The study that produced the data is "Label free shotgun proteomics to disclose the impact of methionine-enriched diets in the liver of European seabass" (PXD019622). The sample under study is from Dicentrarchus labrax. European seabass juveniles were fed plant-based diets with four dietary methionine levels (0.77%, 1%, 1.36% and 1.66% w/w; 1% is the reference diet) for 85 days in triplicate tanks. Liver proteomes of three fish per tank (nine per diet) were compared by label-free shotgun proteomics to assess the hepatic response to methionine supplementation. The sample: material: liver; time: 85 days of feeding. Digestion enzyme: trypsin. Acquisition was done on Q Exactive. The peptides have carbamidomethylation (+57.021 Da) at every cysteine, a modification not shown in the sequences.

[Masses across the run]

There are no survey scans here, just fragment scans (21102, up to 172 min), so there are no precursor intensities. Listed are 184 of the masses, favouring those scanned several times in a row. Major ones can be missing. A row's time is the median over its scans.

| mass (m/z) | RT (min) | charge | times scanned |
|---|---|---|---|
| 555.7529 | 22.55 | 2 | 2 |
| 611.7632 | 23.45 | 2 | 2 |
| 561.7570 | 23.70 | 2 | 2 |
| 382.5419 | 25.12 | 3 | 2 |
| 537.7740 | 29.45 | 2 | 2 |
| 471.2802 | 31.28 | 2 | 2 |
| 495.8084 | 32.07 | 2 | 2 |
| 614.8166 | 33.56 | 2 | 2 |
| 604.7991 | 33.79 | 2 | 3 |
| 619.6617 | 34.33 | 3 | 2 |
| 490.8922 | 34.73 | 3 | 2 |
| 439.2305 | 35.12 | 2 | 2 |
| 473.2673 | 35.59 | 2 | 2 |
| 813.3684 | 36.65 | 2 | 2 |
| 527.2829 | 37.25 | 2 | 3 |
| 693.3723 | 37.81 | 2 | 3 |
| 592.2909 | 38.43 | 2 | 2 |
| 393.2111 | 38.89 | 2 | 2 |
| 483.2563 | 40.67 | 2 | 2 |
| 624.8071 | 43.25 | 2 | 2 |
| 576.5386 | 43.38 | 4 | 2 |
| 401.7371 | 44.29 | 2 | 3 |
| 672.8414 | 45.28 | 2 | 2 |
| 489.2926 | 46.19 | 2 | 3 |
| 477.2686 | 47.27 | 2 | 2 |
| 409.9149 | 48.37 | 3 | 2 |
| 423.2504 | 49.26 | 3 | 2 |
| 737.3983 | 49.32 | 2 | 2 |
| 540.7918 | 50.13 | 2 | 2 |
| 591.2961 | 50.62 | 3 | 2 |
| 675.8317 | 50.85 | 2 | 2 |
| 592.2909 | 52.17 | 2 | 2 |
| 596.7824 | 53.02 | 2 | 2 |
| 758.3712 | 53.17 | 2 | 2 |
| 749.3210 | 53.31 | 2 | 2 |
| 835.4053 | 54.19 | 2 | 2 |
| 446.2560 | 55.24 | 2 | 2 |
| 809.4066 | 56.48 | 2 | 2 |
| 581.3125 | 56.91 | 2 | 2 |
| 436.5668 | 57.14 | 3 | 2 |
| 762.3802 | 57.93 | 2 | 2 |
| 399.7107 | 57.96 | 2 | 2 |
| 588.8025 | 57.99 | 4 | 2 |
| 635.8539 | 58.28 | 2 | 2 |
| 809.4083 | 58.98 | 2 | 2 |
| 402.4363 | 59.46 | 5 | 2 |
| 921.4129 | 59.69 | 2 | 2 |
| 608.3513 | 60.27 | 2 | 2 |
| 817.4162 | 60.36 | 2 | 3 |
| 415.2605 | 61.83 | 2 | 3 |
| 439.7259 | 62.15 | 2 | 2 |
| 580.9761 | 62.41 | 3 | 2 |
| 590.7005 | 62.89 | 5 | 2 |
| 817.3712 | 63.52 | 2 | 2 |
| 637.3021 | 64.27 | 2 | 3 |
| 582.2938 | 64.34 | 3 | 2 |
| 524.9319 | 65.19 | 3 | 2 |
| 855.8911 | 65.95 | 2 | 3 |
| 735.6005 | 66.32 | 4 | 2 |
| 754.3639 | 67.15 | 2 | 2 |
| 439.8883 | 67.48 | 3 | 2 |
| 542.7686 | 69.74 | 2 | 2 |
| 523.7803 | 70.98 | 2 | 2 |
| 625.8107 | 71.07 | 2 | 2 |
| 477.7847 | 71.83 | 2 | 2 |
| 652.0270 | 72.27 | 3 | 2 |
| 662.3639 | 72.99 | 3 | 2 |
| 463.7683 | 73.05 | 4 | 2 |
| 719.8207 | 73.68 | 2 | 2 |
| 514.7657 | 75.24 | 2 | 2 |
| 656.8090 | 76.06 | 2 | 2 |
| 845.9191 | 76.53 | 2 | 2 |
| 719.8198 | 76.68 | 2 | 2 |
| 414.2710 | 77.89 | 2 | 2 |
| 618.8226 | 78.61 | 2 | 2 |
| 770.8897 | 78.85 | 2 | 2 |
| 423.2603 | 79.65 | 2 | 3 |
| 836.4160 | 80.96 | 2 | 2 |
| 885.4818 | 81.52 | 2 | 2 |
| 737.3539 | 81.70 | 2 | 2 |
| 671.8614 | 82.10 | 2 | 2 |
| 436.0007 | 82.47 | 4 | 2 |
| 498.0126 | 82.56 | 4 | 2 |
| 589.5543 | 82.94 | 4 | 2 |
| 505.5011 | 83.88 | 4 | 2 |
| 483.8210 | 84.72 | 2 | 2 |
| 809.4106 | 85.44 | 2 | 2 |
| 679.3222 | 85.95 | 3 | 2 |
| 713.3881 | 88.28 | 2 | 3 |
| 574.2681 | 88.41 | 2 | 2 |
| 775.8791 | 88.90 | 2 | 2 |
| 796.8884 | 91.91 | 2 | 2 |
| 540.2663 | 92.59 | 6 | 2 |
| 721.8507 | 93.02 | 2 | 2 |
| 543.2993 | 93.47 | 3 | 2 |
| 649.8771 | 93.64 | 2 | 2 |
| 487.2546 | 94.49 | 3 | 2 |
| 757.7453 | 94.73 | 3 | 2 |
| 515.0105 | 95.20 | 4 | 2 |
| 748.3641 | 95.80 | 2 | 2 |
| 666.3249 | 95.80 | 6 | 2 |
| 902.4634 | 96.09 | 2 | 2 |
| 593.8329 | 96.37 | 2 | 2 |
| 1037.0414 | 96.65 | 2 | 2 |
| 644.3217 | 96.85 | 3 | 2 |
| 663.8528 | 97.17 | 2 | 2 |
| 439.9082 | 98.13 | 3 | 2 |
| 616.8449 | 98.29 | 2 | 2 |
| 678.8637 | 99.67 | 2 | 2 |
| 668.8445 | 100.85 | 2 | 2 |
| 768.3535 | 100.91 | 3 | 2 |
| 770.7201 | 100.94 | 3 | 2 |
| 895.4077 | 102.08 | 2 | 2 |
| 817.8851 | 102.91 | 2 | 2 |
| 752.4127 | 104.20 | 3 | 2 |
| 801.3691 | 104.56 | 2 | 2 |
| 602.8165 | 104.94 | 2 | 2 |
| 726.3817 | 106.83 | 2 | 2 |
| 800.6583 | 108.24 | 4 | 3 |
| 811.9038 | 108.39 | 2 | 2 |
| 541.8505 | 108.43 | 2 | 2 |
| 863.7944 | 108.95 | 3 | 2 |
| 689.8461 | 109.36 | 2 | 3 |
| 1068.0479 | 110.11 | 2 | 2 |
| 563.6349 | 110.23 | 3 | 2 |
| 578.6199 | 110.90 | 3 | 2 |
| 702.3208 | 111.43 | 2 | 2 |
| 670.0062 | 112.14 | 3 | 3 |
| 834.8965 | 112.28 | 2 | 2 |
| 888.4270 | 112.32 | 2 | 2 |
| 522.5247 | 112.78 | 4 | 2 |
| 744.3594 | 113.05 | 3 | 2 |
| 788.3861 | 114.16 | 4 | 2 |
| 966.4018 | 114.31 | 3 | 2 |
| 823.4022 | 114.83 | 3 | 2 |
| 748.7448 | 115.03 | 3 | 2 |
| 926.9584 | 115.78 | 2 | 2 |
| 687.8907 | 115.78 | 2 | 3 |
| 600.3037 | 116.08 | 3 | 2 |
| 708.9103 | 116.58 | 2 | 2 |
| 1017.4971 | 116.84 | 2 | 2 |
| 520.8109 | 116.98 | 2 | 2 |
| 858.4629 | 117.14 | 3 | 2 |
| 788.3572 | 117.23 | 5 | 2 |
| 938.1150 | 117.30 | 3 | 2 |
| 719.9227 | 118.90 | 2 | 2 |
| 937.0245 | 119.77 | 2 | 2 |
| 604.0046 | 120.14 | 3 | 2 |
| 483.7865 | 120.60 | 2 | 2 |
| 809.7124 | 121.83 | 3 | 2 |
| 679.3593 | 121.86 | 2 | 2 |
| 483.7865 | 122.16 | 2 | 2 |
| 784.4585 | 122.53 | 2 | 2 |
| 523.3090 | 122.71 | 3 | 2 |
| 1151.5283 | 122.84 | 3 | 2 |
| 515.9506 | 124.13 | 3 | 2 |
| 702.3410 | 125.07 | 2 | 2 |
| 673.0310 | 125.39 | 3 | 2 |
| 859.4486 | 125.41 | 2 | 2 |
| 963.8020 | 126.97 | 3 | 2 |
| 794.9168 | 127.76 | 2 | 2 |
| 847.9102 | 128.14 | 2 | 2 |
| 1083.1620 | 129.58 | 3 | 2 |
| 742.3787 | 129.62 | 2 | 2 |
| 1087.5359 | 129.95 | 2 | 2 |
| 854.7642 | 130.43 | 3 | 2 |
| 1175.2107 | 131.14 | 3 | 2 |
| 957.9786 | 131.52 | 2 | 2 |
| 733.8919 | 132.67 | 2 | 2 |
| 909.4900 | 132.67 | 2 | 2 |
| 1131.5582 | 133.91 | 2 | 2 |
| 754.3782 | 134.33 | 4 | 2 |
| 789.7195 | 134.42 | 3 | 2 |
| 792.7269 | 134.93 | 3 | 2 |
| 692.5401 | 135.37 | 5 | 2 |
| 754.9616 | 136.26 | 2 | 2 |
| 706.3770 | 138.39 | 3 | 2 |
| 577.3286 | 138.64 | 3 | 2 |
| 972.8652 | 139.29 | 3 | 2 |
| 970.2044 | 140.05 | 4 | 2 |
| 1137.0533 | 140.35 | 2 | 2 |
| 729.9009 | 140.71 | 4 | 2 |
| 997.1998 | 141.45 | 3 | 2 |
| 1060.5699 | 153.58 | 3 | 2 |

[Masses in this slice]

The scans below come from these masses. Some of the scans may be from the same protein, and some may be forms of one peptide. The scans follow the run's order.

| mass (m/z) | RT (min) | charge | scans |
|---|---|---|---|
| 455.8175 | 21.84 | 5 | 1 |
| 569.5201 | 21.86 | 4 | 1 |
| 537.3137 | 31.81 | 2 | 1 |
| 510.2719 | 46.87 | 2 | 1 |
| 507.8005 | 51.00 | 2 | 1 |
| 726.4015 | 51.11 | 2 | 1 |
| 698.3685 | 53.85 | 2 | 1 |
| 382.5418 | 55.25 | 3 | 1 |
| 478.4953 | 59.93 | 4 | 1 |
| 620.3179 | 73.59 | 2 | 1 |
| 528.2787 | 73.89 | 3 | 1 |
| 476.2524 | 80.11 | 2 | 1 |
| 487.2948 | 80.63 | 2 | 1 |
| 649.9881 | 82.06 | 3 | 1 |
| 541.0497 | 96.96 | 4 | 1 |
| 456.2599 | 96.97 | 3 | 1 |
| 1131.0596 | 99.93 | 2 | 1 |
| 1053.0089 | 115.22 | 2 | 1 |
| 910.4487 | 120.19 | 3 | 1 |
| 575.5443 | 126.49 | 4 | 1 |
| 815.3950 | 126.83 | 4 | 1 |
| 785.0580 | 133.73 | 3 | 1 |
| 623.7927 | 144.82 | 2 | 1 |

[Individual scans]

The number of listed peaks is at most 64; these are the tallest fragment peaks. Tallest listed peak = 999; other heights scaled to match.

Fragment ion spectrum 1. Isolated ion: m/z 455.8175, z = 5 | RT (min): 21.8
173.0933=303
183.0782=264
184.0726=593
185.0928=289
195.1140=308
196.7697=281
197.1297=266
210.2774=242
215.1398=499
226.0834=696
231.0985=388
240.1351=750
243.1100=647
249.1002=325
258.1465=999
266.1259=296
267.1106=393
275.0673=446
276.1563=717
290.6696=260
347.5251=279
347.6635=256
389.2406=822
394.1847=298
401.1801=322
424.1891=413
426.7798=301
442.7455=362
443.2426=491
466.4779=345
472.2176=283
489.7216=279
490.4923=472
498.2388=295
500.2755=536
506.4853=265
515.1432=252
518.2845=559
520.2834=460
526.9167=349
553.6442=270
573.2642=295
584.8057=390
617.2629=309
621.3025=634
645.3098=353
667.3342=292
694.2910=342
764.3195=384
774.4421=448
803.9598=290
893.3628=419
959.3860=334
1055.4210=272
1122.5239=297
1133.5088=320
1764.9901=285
Suggested sequence: NQTAERDEYEHQQKELEK (90%)
Interpreted peaks:
258.1465 y2-H2O
389.2406 y3
276.1563 y2
226.0834 b2-NH3
243.1100 b2
518.2845 y4
500.2755 y4-H2O
443.2426 y7-NH3^2
520.2834 y8^2
774.4421 y6
584.8057 y9^2
442.7455 y7-H2O^2
401.1801 int. ERD
394.1847 int. HQQ
472.2176 int. AERD

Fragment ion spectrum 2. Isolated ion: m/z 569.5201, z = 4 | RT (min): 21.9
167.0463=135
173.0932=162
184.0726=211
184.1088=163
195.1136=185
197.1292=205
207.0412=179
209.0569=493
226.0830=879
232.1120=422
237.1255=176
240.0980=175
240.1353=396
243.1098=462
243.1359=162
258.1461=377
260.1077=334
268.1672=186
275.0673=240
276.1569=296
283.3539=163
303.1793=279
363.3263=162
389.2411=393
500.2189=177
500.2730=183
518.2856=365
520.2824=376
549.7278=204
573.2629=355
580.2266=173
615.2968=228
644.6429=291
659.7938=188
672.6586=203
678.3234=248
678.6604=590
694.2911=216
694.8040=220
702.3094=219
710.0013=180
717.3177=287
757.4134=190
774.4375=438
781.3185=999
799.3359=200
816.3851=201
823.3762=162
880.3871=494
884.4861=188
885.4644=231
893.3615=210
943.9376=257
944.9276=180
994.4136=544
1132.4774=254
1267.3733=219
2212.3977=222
Same neutral mass as scan 1, in a different charge state and at about the same time. Recurring here: scan 1's b2, y2, y3, y4, y6 and y8^2.
Suggested sequence: NQTAERDEYEHQQKELEK (90%)
Interpreted peaks:
226.0830 b2-NH3
678.6604 y16^3 iso1
243.1098 b2
774.4375 y6
389.2411 y3
258.1461 y2-H2O
520.2824 y8^2
518.2856 y4
276.1569 y2
644.6429 y15^3
678.3234 y16^3
885.4644 y7-NH3
757.4134 y6-NH3
884.4861 y7-H2O
500.2730 y4-H2O

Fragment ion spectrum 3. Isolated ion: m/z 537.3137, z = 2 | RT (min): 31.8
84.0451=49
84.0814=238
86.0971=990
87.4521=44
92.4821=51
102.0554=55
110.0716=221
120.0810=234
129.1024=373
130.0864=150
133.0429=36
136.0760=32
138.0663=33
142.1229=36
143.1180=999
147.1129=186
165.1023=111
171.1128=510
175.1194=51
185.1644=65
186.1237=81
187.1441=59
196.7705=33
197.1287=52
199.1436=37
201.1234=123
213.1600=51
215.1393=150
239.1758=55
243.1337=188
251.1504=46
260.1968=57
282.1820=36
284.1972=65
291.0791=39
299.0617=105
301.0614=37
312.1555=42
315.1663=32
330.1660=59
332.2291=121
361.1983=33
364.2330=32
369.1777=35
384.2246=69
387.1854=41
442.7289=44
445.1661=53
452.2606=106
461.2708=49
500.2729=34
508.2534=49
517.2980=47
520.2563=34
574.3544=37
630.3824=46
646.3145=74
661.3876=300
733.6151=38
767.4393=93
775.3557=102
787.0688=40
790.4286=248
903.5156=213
Suggested sequence: AVLESLEGKK (99%)
Interpreted peaks:
143.1180 a2
86.0971 immonium L/I
171.1128 b2
129.1024 y1-H2O
661.3876 y6
790.4286 y7
84.0814 immonium K-NH3
903.5156 y8
243.1337 int. LE
147.1129 y1
130.0864 y1-NH3
215.1393 int. LE-CO
201.1234 int. SL
332.2291 y3
452.2606 y8^2
186.1237 int. GK
185.1644 int. VL-CO
284.1972 b3
330.1660 int. LES
102.0554 immonium E
213.1600 int. VL
461.2708 y4
84.0451 immonium E-H2O
312.1555 int. LES-H2O
387.1854 int. SLEG
574.3544 y5
500.2729 b5
315.1663 int. EGK

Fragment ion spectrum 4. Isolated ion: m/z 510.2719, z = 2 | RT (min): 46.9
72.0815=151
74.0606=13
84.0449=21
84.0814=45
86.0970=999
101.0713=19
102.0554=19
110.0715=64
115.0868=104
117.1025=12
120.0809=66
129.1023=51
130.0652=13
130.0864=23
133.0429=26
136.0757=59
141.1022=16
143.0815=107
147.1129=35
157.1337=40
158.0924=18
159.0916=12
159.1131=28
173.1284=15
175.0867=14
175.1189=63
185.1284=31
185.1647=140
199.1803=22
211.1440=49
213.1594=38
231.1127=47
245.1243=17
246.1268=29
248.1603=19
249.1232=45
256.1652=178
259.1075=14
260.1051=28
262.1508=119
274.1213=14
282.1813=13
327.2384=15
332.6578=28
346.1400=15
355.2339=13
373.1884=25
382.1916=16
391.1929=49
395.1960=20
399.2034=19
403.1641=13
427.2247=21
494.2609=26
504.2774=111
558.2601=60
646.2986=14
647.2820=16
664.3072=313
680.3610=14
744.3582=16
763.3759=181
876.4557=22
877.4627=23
Suggested sequence: AAIVCLESR at M+1 (99%)
Interpreted peaks:
86.0970 immonium L/I
664.3072 y5
763.3759 y6
256.1652 b3
72.0815 immonium V
185.1647 int. IV-CO
262.1508 y2
504.2774 y4
143.0815 b2
115.0868 a2
175.1189 y1
391.1929 y3
157.1337 int. AI-CO
213.1594 int. IV
185.1284 int. AI
246.1268 int. CL-CO
260.1051 int. VC
332.6578 y5^2
133.0429 immonium C(cam)
373.1884 int. IVC
877.4627 y7 iso1
876.4557 y7
84.0449 immonium E-H2O
102.0554 immonium E
158.0924 y1-NH3
245.1243 y2-NH3
647.2820 y5-NH3
382.1916 y6^2
327.2384 a4
646.2986 y5-H2O
274.1213 int. CL
403.1641 int. CLE
355.2339 b4

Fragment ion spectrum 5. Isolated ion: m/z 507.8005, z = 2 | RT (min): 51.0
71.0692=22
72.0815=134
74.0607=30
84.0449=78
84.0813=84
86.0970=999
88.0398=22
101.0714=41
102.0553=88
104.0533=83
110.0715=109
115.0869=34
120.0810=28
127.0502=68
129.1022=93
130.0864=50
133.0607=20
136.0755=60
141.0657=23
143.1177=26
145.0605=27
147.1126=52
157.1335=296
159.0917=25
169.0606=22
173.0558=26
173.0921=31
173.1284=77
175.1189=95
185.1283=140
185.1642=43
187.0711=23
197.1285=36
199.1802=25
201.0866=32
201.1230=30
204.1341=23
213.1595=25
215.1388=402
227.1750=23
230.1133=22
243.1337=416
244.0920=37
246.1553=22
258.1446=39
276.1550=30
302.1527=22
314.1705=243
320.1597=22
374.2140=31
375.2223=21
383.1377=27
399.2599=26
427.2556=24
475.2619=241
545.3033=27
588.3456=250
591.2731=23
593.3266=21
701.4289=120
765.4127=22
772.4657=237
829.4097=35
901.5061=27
Suggested sequence: LEALITQAR (99%)
Interpreted peaks:
86.0970 immonium L/I
243.1337 b2
215.1388 a2
157.1335 int. AL-CO
588.3456 y5
314.1705 b3
475.2619 y4
772.4657 y7
185.1283 int. AL
701.4289 y6
175.1189 y1
102.0553 immonium E
84.0449 immonium E-H2O
101.0714 immonium Q
201.0866 int. EA
173.0921 int. EA-CO
374.2140 y3
74.0607 immonium T
901.5061 y8
399.2599 a4
199.1802 int. LI-CO
427.2556 b4
227.1750 int. LI
230.1133 int. TQ
246.1553 y2

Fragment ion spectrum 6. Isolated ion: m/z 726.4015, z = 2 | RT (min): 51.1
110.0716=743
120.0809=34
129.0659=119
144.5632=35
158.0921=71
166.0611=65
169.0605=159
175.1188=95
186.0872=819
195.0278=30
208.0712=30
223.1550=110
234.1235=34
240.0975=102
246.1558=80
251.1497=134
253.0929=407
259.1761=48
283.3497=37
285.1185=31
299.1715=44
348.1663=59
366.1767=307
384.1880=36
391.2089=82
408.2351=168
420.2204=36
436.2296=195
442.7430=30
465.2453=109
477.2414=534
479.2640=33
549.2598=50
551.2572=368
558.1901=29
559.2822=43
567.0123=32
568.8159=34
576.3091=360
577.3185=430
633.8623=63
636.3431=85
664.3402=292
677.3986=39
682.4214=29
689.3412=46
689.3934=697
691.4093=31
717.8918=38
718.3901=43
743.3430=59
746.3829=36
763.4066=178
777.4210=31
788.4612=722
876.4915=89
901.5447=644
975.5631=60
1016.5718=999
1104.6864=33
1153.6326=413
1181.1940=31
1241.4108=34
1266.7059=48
Suggested sequence: GQIHDIVLVGGSTR (99%)
Interpreted peaks:
1016.5718 y10
186.0872 b2
110.0716 immonium H
788.4612 y8
689.3934 y7
901.5447 y9
477.2414 y5
577.3185 y11^2
1153.6326 y11
253.0929 int. HD
551.2572 b5
576.3091 y6
366.1767 int. IHD
664.3402 b6
436.2296 b4
763.4066 b7
408.2351 a4
169.0605 b2-NH3
251.1497 int. IH
223.1550 int. IH-CO
465.2453 int. HDIV
175.1188 y1
876.4915 b8
636.3431 a6
158.0921 a2
633.8623 y12^2
975.5631 b9
1266.7059 y12
299.1715 b3
718.3901 parent-NH3^2 iso1
559.2822 y6-NH3
717.8918 parent-NH3^2
746.3829 b7-NH3
420.2204 y4
479.2640 int. IHDI

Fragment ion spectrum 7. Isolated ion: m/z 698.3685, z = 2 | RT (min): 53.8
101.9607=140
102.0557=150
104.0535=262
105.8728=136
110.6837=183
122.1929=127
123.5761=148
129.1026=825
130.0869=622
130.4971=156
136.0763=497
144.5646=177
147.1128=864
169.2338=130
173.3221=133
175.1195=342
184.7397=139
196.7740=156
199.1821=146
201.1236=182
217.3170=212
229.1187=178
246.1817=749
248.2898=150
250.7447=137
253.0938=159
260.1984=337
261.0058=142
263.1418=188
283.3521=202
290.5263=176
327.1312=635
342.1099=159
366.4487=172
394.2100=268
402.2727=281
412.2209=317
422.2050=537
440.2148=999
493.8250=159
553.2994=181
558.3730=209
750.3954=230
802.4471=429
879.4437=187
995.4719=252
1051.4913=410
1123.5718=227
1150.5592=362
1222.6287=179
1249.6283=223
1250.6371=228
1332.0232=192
Suggested sequence: RYSMLVEDGVVK (99%)
Interpreted peaks:
147.1128 y1
129.1026 y1-H2O
246.1817 y2
130.0869 y1-NH3
136.0763 immonium Y
1051.4913 b9
1150.5592 b10
402.2727 y4
104.0535 immonium M
750.3954 b6
1250.6371 b11 iso1
1249.6283 b11
879.4437 b7
102.0557 immonium E

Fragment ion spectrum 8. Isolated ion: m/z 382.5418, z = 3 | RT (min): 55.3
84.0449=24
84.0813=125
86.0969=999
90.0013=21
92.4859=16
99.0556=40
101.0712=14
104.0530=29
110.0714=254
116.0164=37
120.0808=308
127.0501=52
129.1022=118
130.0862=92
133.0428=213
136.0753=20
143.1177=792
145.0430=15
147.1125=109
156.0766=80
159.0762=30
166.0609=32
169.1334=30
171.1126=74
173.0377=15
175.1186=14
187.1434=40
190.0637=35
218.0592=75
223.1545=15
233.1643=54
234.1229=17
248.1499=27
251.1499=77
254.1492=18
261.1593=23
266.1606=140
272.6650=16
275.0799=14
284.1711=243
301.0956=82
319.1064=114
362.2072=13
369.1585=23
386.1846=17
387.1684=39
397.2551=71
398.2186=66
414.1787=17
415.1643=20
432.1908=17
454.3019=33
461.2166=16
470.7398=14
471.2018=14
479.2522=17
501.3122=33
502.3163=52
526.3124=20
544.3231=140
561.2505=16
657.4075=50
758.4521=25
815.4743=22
Suggested sequence: GLCGTIFIHK (99%)
Interpreted peaks:
86.0969 immonium L/I
143.1177 a2
120.0808 immonium F
110.0714 immonium H
284.1711 y2
133.0428 immonium C(cam)
266.1606 y2-H2O
544.3231 y4
84.0813 immonium K-NH3
129.1022 y1-H2O
319.1064 int. CGT
147.1125 y1
130.0862 y1-NH3
301.0956 int. CGT-H2O
251.1499 int. IH
218.0592 int. CG
171.1126 b2
397.2551 y3
398.2186 int. FIH
233.1643 int. IF-CO
657.4075 y5
190.0637 int. CG-CO
159.0762 int. GT
758.4521 y6
261.1593 int. IF
815.4743 y7
526.3124 y4-H2O
479.2522 y8-H2O^2
432.1908 int. LCGT
272.6650 y4^2
223.1545 int. IH-CO
471.2018 b5-H2O
362.2072 int. TIF

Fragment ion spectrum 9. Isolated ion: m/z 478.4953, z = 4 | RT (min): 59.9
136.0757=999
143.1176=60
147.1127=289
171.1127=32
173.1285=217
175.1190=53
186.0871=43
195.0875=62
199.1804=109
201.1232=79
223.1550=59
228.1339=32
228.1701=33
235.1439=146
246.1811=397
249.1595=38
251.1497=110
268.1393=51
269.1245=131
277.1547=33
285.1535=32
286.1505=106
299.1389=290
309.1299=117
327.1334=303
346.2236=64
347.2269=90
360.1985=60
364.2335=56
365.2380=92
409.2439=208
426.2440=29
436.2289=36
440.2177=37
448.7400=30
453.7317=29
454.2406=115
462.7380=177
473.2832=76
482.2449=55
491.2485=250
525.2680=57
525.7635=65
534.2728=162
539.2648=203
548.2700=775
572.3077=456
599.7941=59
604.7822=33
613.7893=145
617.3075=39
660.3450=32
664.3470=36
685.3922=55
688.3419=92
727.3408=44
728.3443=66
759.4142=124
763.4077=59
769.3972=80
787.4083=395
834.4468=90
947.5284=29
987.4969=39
Suggested sequence: ERPAYAVHGNMLYYVK (99%)
Interpreted peaks:
136.0757 immonium Y
548.2700 b10^2
572.3077 y4
246.1811 y2
787.4083 b7
327.1334 int. YY
299.1389 int. YY-CO
147.1127 y1
491.2485 b9^2
409.2439 y3
539.2648 b10-H2O^2
462.7380 b8^2
613.7893 b11^2
269.1245 b2-NH3
759.4142 a7
309.1299 int. HGN
454.2406 b4
286.1505 b2
688.3419 b6
769.3972 b7-H2O
195.0875 int. HG
143.1176 int. AV-CO
685.3922 y5
482.2449 b9-H2O^2
268.1393 b2-H2O
987.4969 y8
617.3075 b5
249.1595 int. LY-CO
440.2177 int. LYY
436.2289 b4-H2O
604.7822 b11-H2O^2
228.1701 y2-H2O
277.1547 int. LY
171.1127 int. AV
660.3450 a6
453.7317 b8-H2O^2
426.2440 a4

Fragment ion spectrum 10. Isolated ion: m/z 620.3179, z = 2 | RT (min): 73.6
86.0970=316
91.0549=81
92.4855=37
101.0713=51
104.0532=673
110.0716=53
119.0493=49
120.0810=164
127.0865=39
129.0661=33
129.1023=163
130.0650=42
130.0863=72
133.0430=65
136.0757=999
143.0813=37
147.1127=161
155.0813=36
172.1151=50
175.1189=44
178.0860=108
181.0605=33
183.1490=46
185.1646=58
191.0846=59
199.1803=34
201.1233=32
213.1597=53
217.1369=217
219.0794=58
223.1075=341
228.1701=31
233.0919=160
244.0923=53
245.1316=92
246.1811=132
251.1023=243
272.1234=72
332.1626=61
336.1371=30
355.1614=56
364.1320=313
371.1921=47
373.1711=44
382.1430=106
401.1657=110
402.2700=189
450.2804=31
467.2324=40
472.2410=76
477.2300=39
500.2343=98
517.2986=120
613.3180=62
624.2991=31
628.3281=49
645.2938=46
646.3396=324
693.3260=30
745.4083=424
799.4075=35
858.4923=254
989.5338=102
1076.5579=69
Against scan 7, the neutral mass is about 156.10 Da lighter. Recurring here: scan 7's y1, y2 and y4.
Suggested sequence: YSMLVEDGVVK (99%)
Interpreted peaks:
136.0757 immonium Y
104.0532 immonium M
745.4083 y7
223.1075 a2
646.3396 y6
86.0970 immonium L/I
364.1320 b3-H2O
858.4923 y8
251.1023 b2
217.1369 int. ML-CO
402.2700 y4
129.1023 y1-H2O
147.1127 y1
233.0919 b2-H2O
246.1811 y2
517.2986 y5
401.1657 int. VEDG
382.1430 b3
989.5338 y9
245.1316 int. ML
272.1234 int. DGV
130.0863 y1-NH3
1076.5579 y10
332.1626 int. SML
191.0846 int. SM-CO
219.0794 int. SM
185.1646 int. LV-CO
213.1597 int. LV
628.3281 y6-H2O
371.1921 int. DGVV
228.1701 y2-H2O

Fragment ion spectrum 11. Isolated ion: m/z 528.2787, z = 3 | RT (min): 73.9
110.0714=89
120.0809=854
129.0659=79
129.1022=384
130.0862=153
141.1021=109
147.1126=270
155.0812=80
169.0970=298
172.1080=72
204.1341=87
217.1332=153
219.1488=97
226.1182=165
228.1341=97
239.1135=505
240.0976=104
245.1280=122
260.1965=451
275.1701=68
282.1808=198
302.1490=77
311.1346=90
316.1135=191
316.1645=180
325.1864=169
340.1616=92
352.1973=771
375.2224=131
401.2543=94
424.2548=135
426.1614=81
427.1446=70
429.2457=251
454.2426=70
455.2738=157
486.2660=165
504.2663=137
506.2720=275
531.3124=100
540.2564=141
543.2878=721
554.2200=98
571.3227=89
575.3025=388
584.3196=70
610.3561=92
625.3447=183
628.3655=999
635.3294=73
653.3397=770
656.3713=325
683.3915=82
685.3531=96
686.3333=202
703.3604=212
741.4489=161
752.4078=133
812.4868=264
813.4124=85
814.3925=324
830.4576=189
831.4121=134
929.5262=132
Suggested sequence: THLPGFVQQAEDLK (99%)
Interpreted peaks:
120.0809 immonium F
352.1973 b3
653.3397 b6
239.1135 b2
260.1965 y2
575.3025 y5
129.1022 y1-H2O
814.3925 y7-NH3
506.2720 b5
147.1126 y1
703.3604 y6
686.3333 y6-NH3
316.1135 int. AED
625.3447 a6
130.0862 y1-NH3
504.2663 y4
831.4121 y7
752.4078 b7
375.2224 y3
228.1341 int. VQ
685.3531 y6-H2O
110.0714 immonium H
813.4124 y7-H2O
155.0812 int. PG
302.1490 int. PGF
635.3294 b6-H2O

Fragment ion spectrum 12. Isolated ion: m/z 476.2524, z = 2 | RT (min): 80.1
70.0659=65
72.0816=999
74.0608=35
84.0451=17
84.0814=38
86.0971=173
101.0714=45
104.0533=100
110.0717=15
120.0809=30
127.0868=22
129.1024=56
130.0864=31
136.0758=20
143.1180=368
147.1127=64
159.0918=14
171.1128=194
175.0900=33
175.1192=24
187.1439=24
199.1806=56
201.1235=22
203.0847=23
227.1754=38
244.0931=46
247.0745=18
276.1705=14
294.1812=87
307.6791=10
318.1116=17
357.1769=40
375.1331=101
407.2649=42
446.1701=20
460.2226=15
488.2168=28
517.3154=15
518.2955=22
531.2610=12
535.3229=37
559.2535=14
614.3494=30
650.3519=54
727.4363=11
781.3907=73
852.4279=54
Suggested sequence: VAMDQLFK (99%)
Interpreted peaks:
72.0816 immonium V
143.1180 a2
171.1128 b2
86.0971 immonium L/I
375.1331 int. MDQ
104.0533 immonium M
294.1812 y2
781.3907 y6
147.1127 y1
129.1024 y1-H2O
650.3519 y5
852.4279 y7
244.0931 int. DQ
101.0714 immonium Q
407.2649 y3
357.1769 int. DQL
84.0814 immonium K-NH3
535.3229 y4
175.0900 int. AM-CO
130.0864 y1-NH3
120.0809 immonium F
488.2168 int. MDQL
203.0847 int. AM
518.2955 y4-NH3
446.1701 int. AMDQ
247.0745 int. MD
318.1116 int. AMD
84.0451 immonium Q-NH3
517.3154 y4-H2O
276.1705 y2-H2O

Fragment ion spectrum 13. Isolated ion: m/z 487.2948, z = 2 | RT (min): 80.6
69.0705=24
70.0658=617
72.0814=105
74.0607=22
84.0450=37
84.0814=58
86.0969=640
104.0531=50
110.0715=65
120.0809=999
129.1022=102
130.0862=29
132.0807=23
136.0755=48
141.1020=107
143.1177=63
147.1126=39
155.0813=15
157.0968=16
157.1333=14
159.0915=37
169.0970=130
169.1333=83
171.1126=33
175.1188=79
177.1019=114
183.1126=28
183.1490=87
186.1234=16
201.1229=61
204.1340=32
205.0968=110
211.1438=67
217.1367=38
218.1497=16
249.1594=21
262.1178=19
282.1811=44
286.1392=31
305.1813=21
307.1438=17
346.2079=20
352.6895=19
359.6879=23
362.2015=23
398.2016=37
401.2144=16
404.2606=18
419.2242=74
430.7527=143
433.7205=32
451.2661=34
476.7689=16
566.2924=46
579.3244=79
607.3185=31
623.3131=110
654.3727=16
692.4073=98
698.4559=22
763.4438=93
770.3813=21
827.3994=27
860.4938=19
Suggested sequence: LPALQYLR (99%)
Interpreted peaks:
86.0969 immonium L/I
70.0658 immonium P
430.7527 y7^2
692.4073 y5
763.4438 y6
183.1490 a2
175.1188 y1
579.3244 y4
211.1438 b2
136.0755 immonium Y
282.1811 b3
84.0450 immonium Q-NH3
451.2661 y3
860.4938 y7

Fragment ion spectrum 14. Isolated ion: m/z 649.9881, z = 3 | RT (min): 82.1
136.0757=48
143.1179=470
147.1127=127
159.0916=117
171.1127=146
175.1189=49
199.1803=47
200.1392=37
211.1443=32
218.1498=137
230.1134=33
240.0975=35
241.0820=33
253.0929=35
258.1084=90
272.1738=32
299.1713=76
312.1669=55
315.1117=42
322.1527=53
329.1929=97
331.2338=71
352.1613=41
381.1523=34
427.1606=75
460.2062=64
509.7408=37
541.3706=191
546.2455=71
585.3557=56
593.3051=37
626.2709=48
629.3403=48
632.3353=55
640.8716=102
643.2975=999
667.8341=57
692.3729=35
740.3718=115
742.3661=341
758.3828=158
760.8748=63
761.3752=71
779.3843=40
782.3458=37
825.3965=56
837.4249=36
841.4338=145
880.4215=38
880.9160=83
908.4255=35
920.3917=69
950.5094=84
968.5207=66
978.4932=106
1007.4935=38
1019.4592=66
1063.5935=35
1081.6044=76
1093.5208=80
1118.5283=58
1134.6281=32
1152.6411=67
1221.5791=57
Suggested sequence: AVQEWLQDHVVPGCPGR (99%)
Interpreted peaks:
643.2975 y6
143.1179 a2
742.3661 y7
171.1127 b2
841.4338 y8
159.0916 immonium W
978.4932 y9
329.1929 y3
258.1084 int. QE
880.9160 y15-NH3^2
1093.5208 y10
299.1713 b3
546.2455 y5
761.3752 y13^2 iso1
760.8748 y13^2
667.8341 y12^2
1221.5791 y11
825.3965 y14^2
312.1669 y3-NH3
322.1527 y6^2
175.1189 y1
626.2709 y6-NH3
315.1117 int. PGC
352.1613 int. DHV
880.4215 y15-H2O^2
837.4249 b7-H2O
240.0975 int. QE-H2O
253.0929 int. DH
381.1523 int. QDH
230.1134 int. QE-CO
Likely interfering peptide: EPLFRDPLLAK [z=2] - y1 147.1127, y2 218.1498, y3 331.2338, y5 541.3706, b6 758.3828, b8 968.5207, b9 1081.6044, b10 1152.6411

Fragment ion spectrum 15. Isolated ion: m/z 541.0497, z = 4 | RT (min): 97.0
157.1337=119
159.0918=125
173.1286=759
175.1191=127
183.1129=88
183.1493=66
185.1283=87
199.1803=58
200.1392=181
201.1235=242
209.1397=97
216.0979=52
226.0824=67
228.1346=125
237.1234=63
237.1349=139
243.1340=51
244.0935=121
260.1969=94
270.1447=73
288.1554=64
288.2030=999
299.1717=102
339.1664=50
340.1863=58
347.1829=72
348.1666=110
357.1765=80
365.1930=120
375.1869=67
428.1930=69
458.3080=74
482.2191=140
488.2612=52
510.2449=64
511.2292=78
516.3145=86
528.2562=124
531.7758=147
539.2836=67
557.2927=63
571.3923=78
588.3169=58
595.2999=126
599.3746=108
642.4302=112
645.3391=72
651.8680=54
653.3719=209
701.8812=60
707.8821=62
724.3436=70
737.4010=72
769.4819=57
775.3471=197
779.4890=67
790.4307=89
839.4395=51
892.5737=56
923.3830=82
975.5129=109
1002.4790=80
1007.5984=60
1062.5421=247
Suggested sequence: SLSSSLIAINISGGAHHLDLR (99%)
Interpreted peaks:
288.2030 y2
173.1286 a2
1062.5421 y10
201.1235 b2
653.3719 y5
200.1392 int. IN-CO
531.7758 y10^2
175.1191 y1
228.1346 int. IN
157.1337 int. IA-CO
975.5129 y9
299.1717 int. AIN
790.4307 y6
183.1129 b2-H2O
185.1283 int. IA
516.3145 y4
357.1765 b4-H2O
270.1447 b3-H2O
737.4010 y14^2
645.3391 y12^2
375.1869 b4
288.1554 b3
557.2927 b6-H2O
701.8812 y13^2
588.3169 y11^2
488.2612 y9^2

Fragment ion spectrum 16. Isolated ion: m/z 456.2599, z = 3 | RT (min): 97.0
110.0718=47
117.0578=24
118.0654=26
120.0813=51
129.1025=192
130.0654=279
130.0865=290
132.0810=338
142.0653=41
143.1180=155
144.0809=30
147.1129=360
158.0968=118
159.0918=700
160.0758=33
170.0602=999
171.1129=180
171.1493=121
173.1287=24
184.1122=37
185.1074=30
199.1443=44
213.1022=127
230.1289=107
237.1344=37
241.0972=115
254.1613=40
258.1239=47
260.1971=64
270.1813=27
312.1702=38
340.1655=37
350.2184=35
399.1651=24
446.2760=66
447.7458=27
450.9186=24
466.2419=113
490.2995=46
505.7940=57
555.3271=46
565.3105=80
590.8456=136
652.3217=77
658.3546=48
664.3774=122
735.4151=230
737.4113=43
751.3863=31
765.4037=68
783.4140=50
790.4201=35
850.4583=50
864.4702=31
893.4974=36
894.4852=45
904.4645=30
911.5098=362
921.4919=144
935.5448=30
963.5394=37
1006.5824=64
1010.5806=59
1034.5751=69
Suggested sequence: WAVVPRPDWLK (99%)
Interpreted peaks:
159.0918 immonium W
911.5098 y7
147.1129 y1
130.0865 y1-NH3
129.1025 y1-H2O
921.4919 b8
590.8456 y10^2
466.2419 int. PRPD
230.1289 a2
652.3217 int. PRPDW
765.4037 int. PRPDWL
446.2760 y3
260.1971 y2
1010.5806 y8
505.7940 y8^2
658.3546 y5
258.1239 b2
555.3271 y9^2
894.4852 y7-NH3
893.4974 y7-H2O
904.4645 b8-NH3
270.1813 int. AVV
447.7458 y7-NH3^2
399.1651 int. PDW

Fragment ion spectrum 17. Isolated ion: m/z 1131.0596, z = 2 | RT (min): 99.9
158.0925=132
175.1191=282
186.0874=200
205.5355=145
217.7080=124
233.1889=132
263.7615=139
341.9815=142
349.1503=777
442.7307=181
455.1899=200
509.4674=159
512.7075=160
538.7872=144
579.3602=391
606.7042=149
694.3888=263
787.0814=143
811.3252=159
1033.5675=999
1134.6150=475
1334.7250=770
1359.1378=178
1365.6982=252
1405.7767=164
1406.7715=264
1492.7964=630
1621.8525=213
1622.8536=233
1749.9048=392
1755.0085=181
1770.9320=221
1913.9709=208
Suggested sequence: NAYYGAESASITPLEDLYKR (99%)
Interpreted peaks:
1033.5675 y8
349.1503 b3
1334.7250 y11
1492.7964 y13
1134.6150 y9
1749.9048 y16
579.3602 y4
175.1191 y1
1406.7715 y12 iso1
694.3888 y5
1622.8536 y14 iso1
1621.8525 y14
186.0874 b2
455.1899 int. AYYG
1405.7767 y12
158.0925 a2

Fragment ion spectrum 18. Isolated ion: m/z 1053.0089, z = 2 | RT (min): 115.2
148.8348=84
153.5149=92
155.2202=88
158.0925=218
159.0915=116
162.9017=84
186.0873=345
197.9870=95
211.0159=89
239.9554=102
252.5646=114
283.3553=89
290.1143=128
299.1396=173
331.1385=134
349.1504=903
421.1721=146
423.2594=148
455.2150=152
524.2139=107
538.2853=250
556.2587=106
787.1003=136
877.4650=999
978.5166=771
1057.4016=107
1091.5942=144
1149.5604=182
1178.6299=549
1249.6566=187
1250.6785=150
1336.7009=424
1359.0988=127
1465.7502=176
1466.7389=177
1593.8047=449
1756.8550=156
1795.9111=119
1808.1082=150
Compared with scan 17, this peptide measures about 156.10 Da lighter. Recurring here: scan 17's b2 and b3. Shifted by that mass: that scan's y4 to 423.2594 (y3 here), y5 to 538.2853 (y4 here), y8 to 877.4650 (y7 here), y9 to 978.5166 (y8 here), y11 to 1178.6299 (y10 here).
Suggested sequence: NAYYGAESASITPLEDLYK (99%)
Interpreted peaks:
877.4650 y7
349.1504 b3
978.5166 y8
1178.6299 y10
1593.8047 y15
1336.7009 y12
186.0873 b2
538.2853 y4
158.0925 a2
1249.6566 y11
1465.7502 y13
1756.8550 y16
455.2150 int. PLED
423.2594 y3
421.1721 int. YGAE
1091.5942 y9
331.1385 b3-H2O

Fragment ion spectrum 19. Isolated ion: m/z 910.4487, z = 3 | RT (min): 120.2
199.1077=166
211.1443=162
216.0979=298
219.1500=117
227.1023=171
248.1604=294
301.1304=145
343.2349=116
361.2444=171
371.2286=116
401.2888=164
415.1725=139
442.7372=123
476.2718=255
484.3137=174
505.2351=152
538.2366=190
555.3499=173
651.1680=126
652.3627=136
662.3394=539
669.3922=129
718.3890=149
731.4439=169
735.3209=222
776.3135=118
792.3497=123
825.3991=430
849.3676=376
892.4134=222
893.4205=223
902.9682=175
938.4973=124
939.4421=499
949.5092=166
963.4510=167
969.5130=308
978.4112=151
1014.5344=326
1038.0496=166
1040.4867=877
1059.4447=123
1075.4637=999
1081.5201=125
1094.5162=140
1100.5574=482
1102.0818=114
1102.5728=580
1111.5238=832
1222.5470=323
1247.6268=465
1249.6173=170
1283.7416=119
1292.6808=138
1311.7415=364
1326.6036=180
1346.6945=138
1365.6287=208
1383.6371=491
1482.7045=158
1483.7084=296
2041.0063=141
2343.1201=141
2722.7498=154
Suggested sequence: KEILANWNMFVGSQATNYGEDLTK (99%)
Interpreted peaks:
1040.4867 y9
1111.5238 y10
662.3394 y6
939.4421 y8
1383.6371 y13
1100.5574 b9
1247.6268 b10
825.3991 y7
1222.5470 y11-NH3
969.5130 b8
216.0979 int. SQ
248.1604 y2
476.2718 y4
1365.6287 y13-H2O
1326.6036 y12
484.3137 b4
555.3499 b5
361.2444 y3
1482.7045 y14
301.1304 int. NW
415.1725 int. NWN
1346.6945 b11
652.3627 b6-NH3
669.3922 b6
371.2286 b3
343.2349 a3

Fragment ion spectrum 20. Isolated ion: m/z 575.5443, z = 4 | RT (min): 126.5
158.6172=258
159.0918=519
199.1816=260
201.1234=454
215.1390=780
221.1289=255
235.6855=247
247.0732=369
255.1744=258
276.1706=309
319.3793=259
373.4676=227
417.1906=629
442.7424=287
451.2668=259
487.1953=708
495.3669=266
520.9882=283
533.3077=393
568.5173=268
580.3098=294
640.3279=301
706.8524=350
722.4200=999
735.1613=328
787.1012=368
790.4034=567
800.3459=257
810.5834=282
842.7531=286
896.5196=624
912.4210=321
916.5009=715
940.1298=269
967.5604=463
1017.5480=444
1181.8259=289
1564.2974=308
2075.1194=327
Suggested sequence: KFSLGQEVMDFTGHSLALYR (90%)
Interpreted peaks:
722.4200 y6
916.5009 y8
790.4034 b7
1017.5480 y9
533.3077 b5
276.1706 b2
640.3279 y11^2
451.2668 y3

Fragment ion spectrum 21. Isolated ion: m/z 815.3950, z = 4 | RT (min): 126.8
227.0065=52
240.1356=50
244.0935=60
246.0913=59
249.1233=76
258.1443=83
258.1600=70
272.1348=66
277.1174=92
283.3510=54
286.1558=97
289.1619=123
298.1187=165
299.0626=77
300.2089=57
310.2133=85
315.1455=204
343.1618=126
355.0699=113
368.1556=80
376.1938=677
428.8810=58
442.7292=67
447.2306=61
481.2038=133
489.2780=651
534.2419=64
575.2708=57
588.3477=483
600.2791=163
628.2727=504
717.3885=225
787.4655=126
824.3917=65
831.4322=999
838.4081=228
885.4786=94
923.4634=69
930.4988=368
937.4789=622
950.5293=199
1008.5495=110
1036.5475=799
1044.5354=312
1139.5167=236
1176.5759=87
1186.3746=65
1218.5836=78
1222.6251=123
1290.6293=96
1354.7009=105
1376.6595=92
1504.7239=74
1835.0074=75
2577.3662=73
Suggested sequence: none found

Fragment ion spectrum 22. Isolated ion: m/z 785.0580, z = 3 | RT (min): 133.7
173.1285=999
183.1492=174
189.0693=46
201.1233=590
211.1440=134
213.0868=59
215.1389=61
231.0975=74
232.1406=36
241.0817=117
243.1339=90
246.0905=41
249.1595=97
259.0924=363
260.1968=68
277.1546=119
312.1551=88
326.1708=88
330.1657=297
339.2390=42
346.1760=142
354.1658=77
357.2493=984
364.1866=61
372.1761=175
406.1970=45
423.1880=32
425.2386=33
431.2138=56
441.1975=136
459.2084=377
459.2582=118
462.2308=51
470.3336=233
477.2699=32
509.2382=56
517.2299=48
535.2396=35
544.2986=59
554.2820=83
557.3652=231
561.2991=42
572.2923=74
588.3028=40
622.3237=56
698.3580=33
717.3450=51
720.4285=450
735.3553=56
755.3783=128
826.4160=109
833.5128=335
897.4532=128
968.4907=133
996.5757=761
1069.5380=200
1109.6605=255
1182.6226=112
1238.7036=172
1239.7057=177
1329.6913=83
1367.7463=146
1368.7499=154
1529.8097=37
Suggested sequence: MGGSSGALYSLFLTAAAGHVTEGR (90%)
Interpreted peaks:
1069.5380 y11
968.4907 y10
897.4532 y9
755.3783 y7
1182.6226 y12
826.4160 y8
1329.6913 y13
462.2308 y4
189.0693 b2
561.2991 y5
246.0905 b3
1529.8097 y15
232.1406 y2
698.3580 y6

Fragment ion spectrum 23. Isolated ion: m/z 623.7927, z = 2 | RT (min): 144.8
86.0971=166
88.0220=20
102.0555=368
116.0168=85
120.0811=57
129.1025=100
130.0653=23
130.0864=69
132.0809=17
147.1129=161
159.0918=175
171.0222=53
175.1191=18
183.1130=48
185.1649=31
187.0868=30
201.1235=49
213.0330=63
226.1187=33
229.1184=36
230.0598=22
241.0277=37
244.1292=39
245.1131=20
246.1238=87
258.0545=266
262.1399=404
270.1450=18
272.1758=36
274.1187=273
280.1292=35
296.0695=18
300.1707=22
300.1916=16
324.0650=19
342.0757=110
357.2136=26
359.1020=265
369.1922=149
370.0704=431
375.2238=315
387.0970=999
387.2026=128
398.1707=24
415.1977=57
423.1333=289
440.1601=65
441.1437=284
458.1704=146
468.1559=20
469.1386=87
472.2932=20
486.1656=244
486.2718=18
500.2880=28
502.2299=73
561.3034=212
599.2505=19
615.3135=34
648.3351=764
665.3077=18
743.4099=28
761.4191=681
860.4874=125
Suggested sequence: CN[Ammonia-loss]EVISWLDK (75%)
Interpreted peaks:
387.0970 b3
648.3351 y5
761.4191 y6
370.0704 b3-NH3
262.1399 y2
102.0555 immonium E
375.2238 y3
274.1187 int. SW
258.0545 b2
359.1020 a3
486.1656 b4
561.3034 y4
159.0918 immonium W
86.0971 immonium L/I
147.1129 y1
369.1922 int. ISW-H2O
458.1704 a4
387.2026 int. ISW
860.4874 y7
129.1025 y1-H2O
246.1238 int. SW-CO
469.1386 b4-NH3
502.2299 int. SWLD
130.0864 y1-NH3
415.1977 int. WLD
201.1235 int. IS
183.1130 int. IS-H2O
244.1292 y2-H2O
241.0277 b2-NH3
229.1184 int. EV
272.1758 int. WL-CO
500.2880 int. ISWL
743.4099 y6-H2O
357.2136 y3-H2O
300.1707 int. WL
230.0598 a2
245.1131 y2-NH3
468.1559 b4-H2O
599.2505 b5
486.2718 int. VISW
300.1916 int. VIS

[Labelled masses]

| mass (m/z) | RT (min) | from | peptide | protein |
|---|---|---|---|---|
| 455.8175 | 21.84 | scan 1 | NQTAERDEYEHQQKELEK | Heat shock protein 8 (A0A8P4KLS4) |
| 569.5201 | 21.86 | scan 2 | NQTAERDEYEHQQKELEK | Heat shock protein 8 (A0A8P4KLS4) |
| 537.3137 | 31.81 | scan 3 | AVLESLEGKK | tkfc |
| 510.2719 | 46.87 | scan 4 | AAIVCLESR at M+1 | tkfc |
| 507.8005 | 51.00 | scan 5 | LEALITQAR | srp68 |
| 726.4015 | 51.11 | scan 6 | GQIHDIVLVGGSTR | Heat shock protein 8 (A0A8P4KLS4) |
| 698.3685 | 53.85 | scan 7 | RYSMLVEDGVVK | Peroxiredoxin-5 (A0A8K2A5E9) |
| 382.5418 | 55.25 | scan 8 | GLCGTIFIHK | tkfc |
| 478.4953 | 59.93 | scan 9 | ERPAYAVHGNMLYYVK | copa |
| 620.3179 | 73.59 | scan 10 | YSMLVEDGVVK | Peroxiredoxin-5 (A0A8K2A5E9) |
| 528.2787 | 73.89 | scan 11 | THLPGFVQQAEDLK | Peroxiredoxin-5 (A0A8K2A5E9) |
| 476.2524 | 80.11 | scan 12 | VAMDQLFK | Peroxiredoxin-5 (A0A8K2A5E9) |
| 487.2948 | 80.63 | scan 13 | LPALQYLR | Lumican (A0A8C4ISM2) |
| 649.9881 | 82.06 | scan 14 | AVQEWLQDHVVPGCPGR | tkfc |
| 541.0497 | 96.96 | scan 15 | SLSSSLIAINISGGAHHLDLR | dpp7 |
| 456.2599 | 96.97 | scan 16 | WAVVPRPDWLK | dpp7 |
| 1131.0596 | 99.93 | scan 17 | NAYYGAESASITPLEDLYKR | Rab GDP dissociation inhibitor (A0A8C4NUK5) |
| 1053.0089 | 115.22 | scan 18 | NAYYGAESASITPLEDLYK | Rab GDP dissociation inhibitor (A0A8C4NUK5) |
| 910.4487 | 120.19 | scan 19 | KEILANWNMFVGSQATNYGEDLTK | rcn3 |
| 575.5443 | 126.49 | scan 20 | KFSLGQEVMDFTGHSLALYR | Rab GDP dissociation inhibitor (A0A8C4NUK5) |
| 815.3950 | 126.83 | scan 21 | unknown | - |
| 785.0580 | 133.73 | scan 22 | MGGSSGALYSLFLTAAAGHVTEGR | tkfc |
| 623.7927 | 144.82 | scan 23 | CN[Ammonia-loss]EVISWLDK (uncertain) | Heat shock protein 8 (A0A8P4KLS4), if the peptide is right |

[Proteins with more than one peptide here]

- Scans 1, 2 and 6: 2 peptides of Heat shock protein 8 (A0A8P4KLS4). These scans cover residues 329-342 and 584-601 of its 679 residues. Scan 23 may belong here too.
- Scans 3, 4, 8, 14 and 22: 5 peptides of Triokinase/FMN cyclase (tkfc, A0A8P4K830). These scans cover residues 154-163, 284-292, 415-431, 444-467 and 571-580 of its 580 residues.
- Scans 7, 10, 11 and 12: 4 peptides of Peroxiredoxin-5 (A0A8K2A5E9). These scans cover residues 51-58, 78-91 and 156-167 of its 190 residues.
- Scans 15 and 16: 2 peptides of Dipeptidyl peptidase 2 (dpp7, A0A8C4DQM6). These scans cover residues 397-407 and 439-459 of its 495 residues.
- Scans 17, 18 and 20: 3 peptides of Rab GDP dissociation inhibitor (A0A8C4NUK5). These scans cover residues 34-53 and 172-191 of its 446 residues.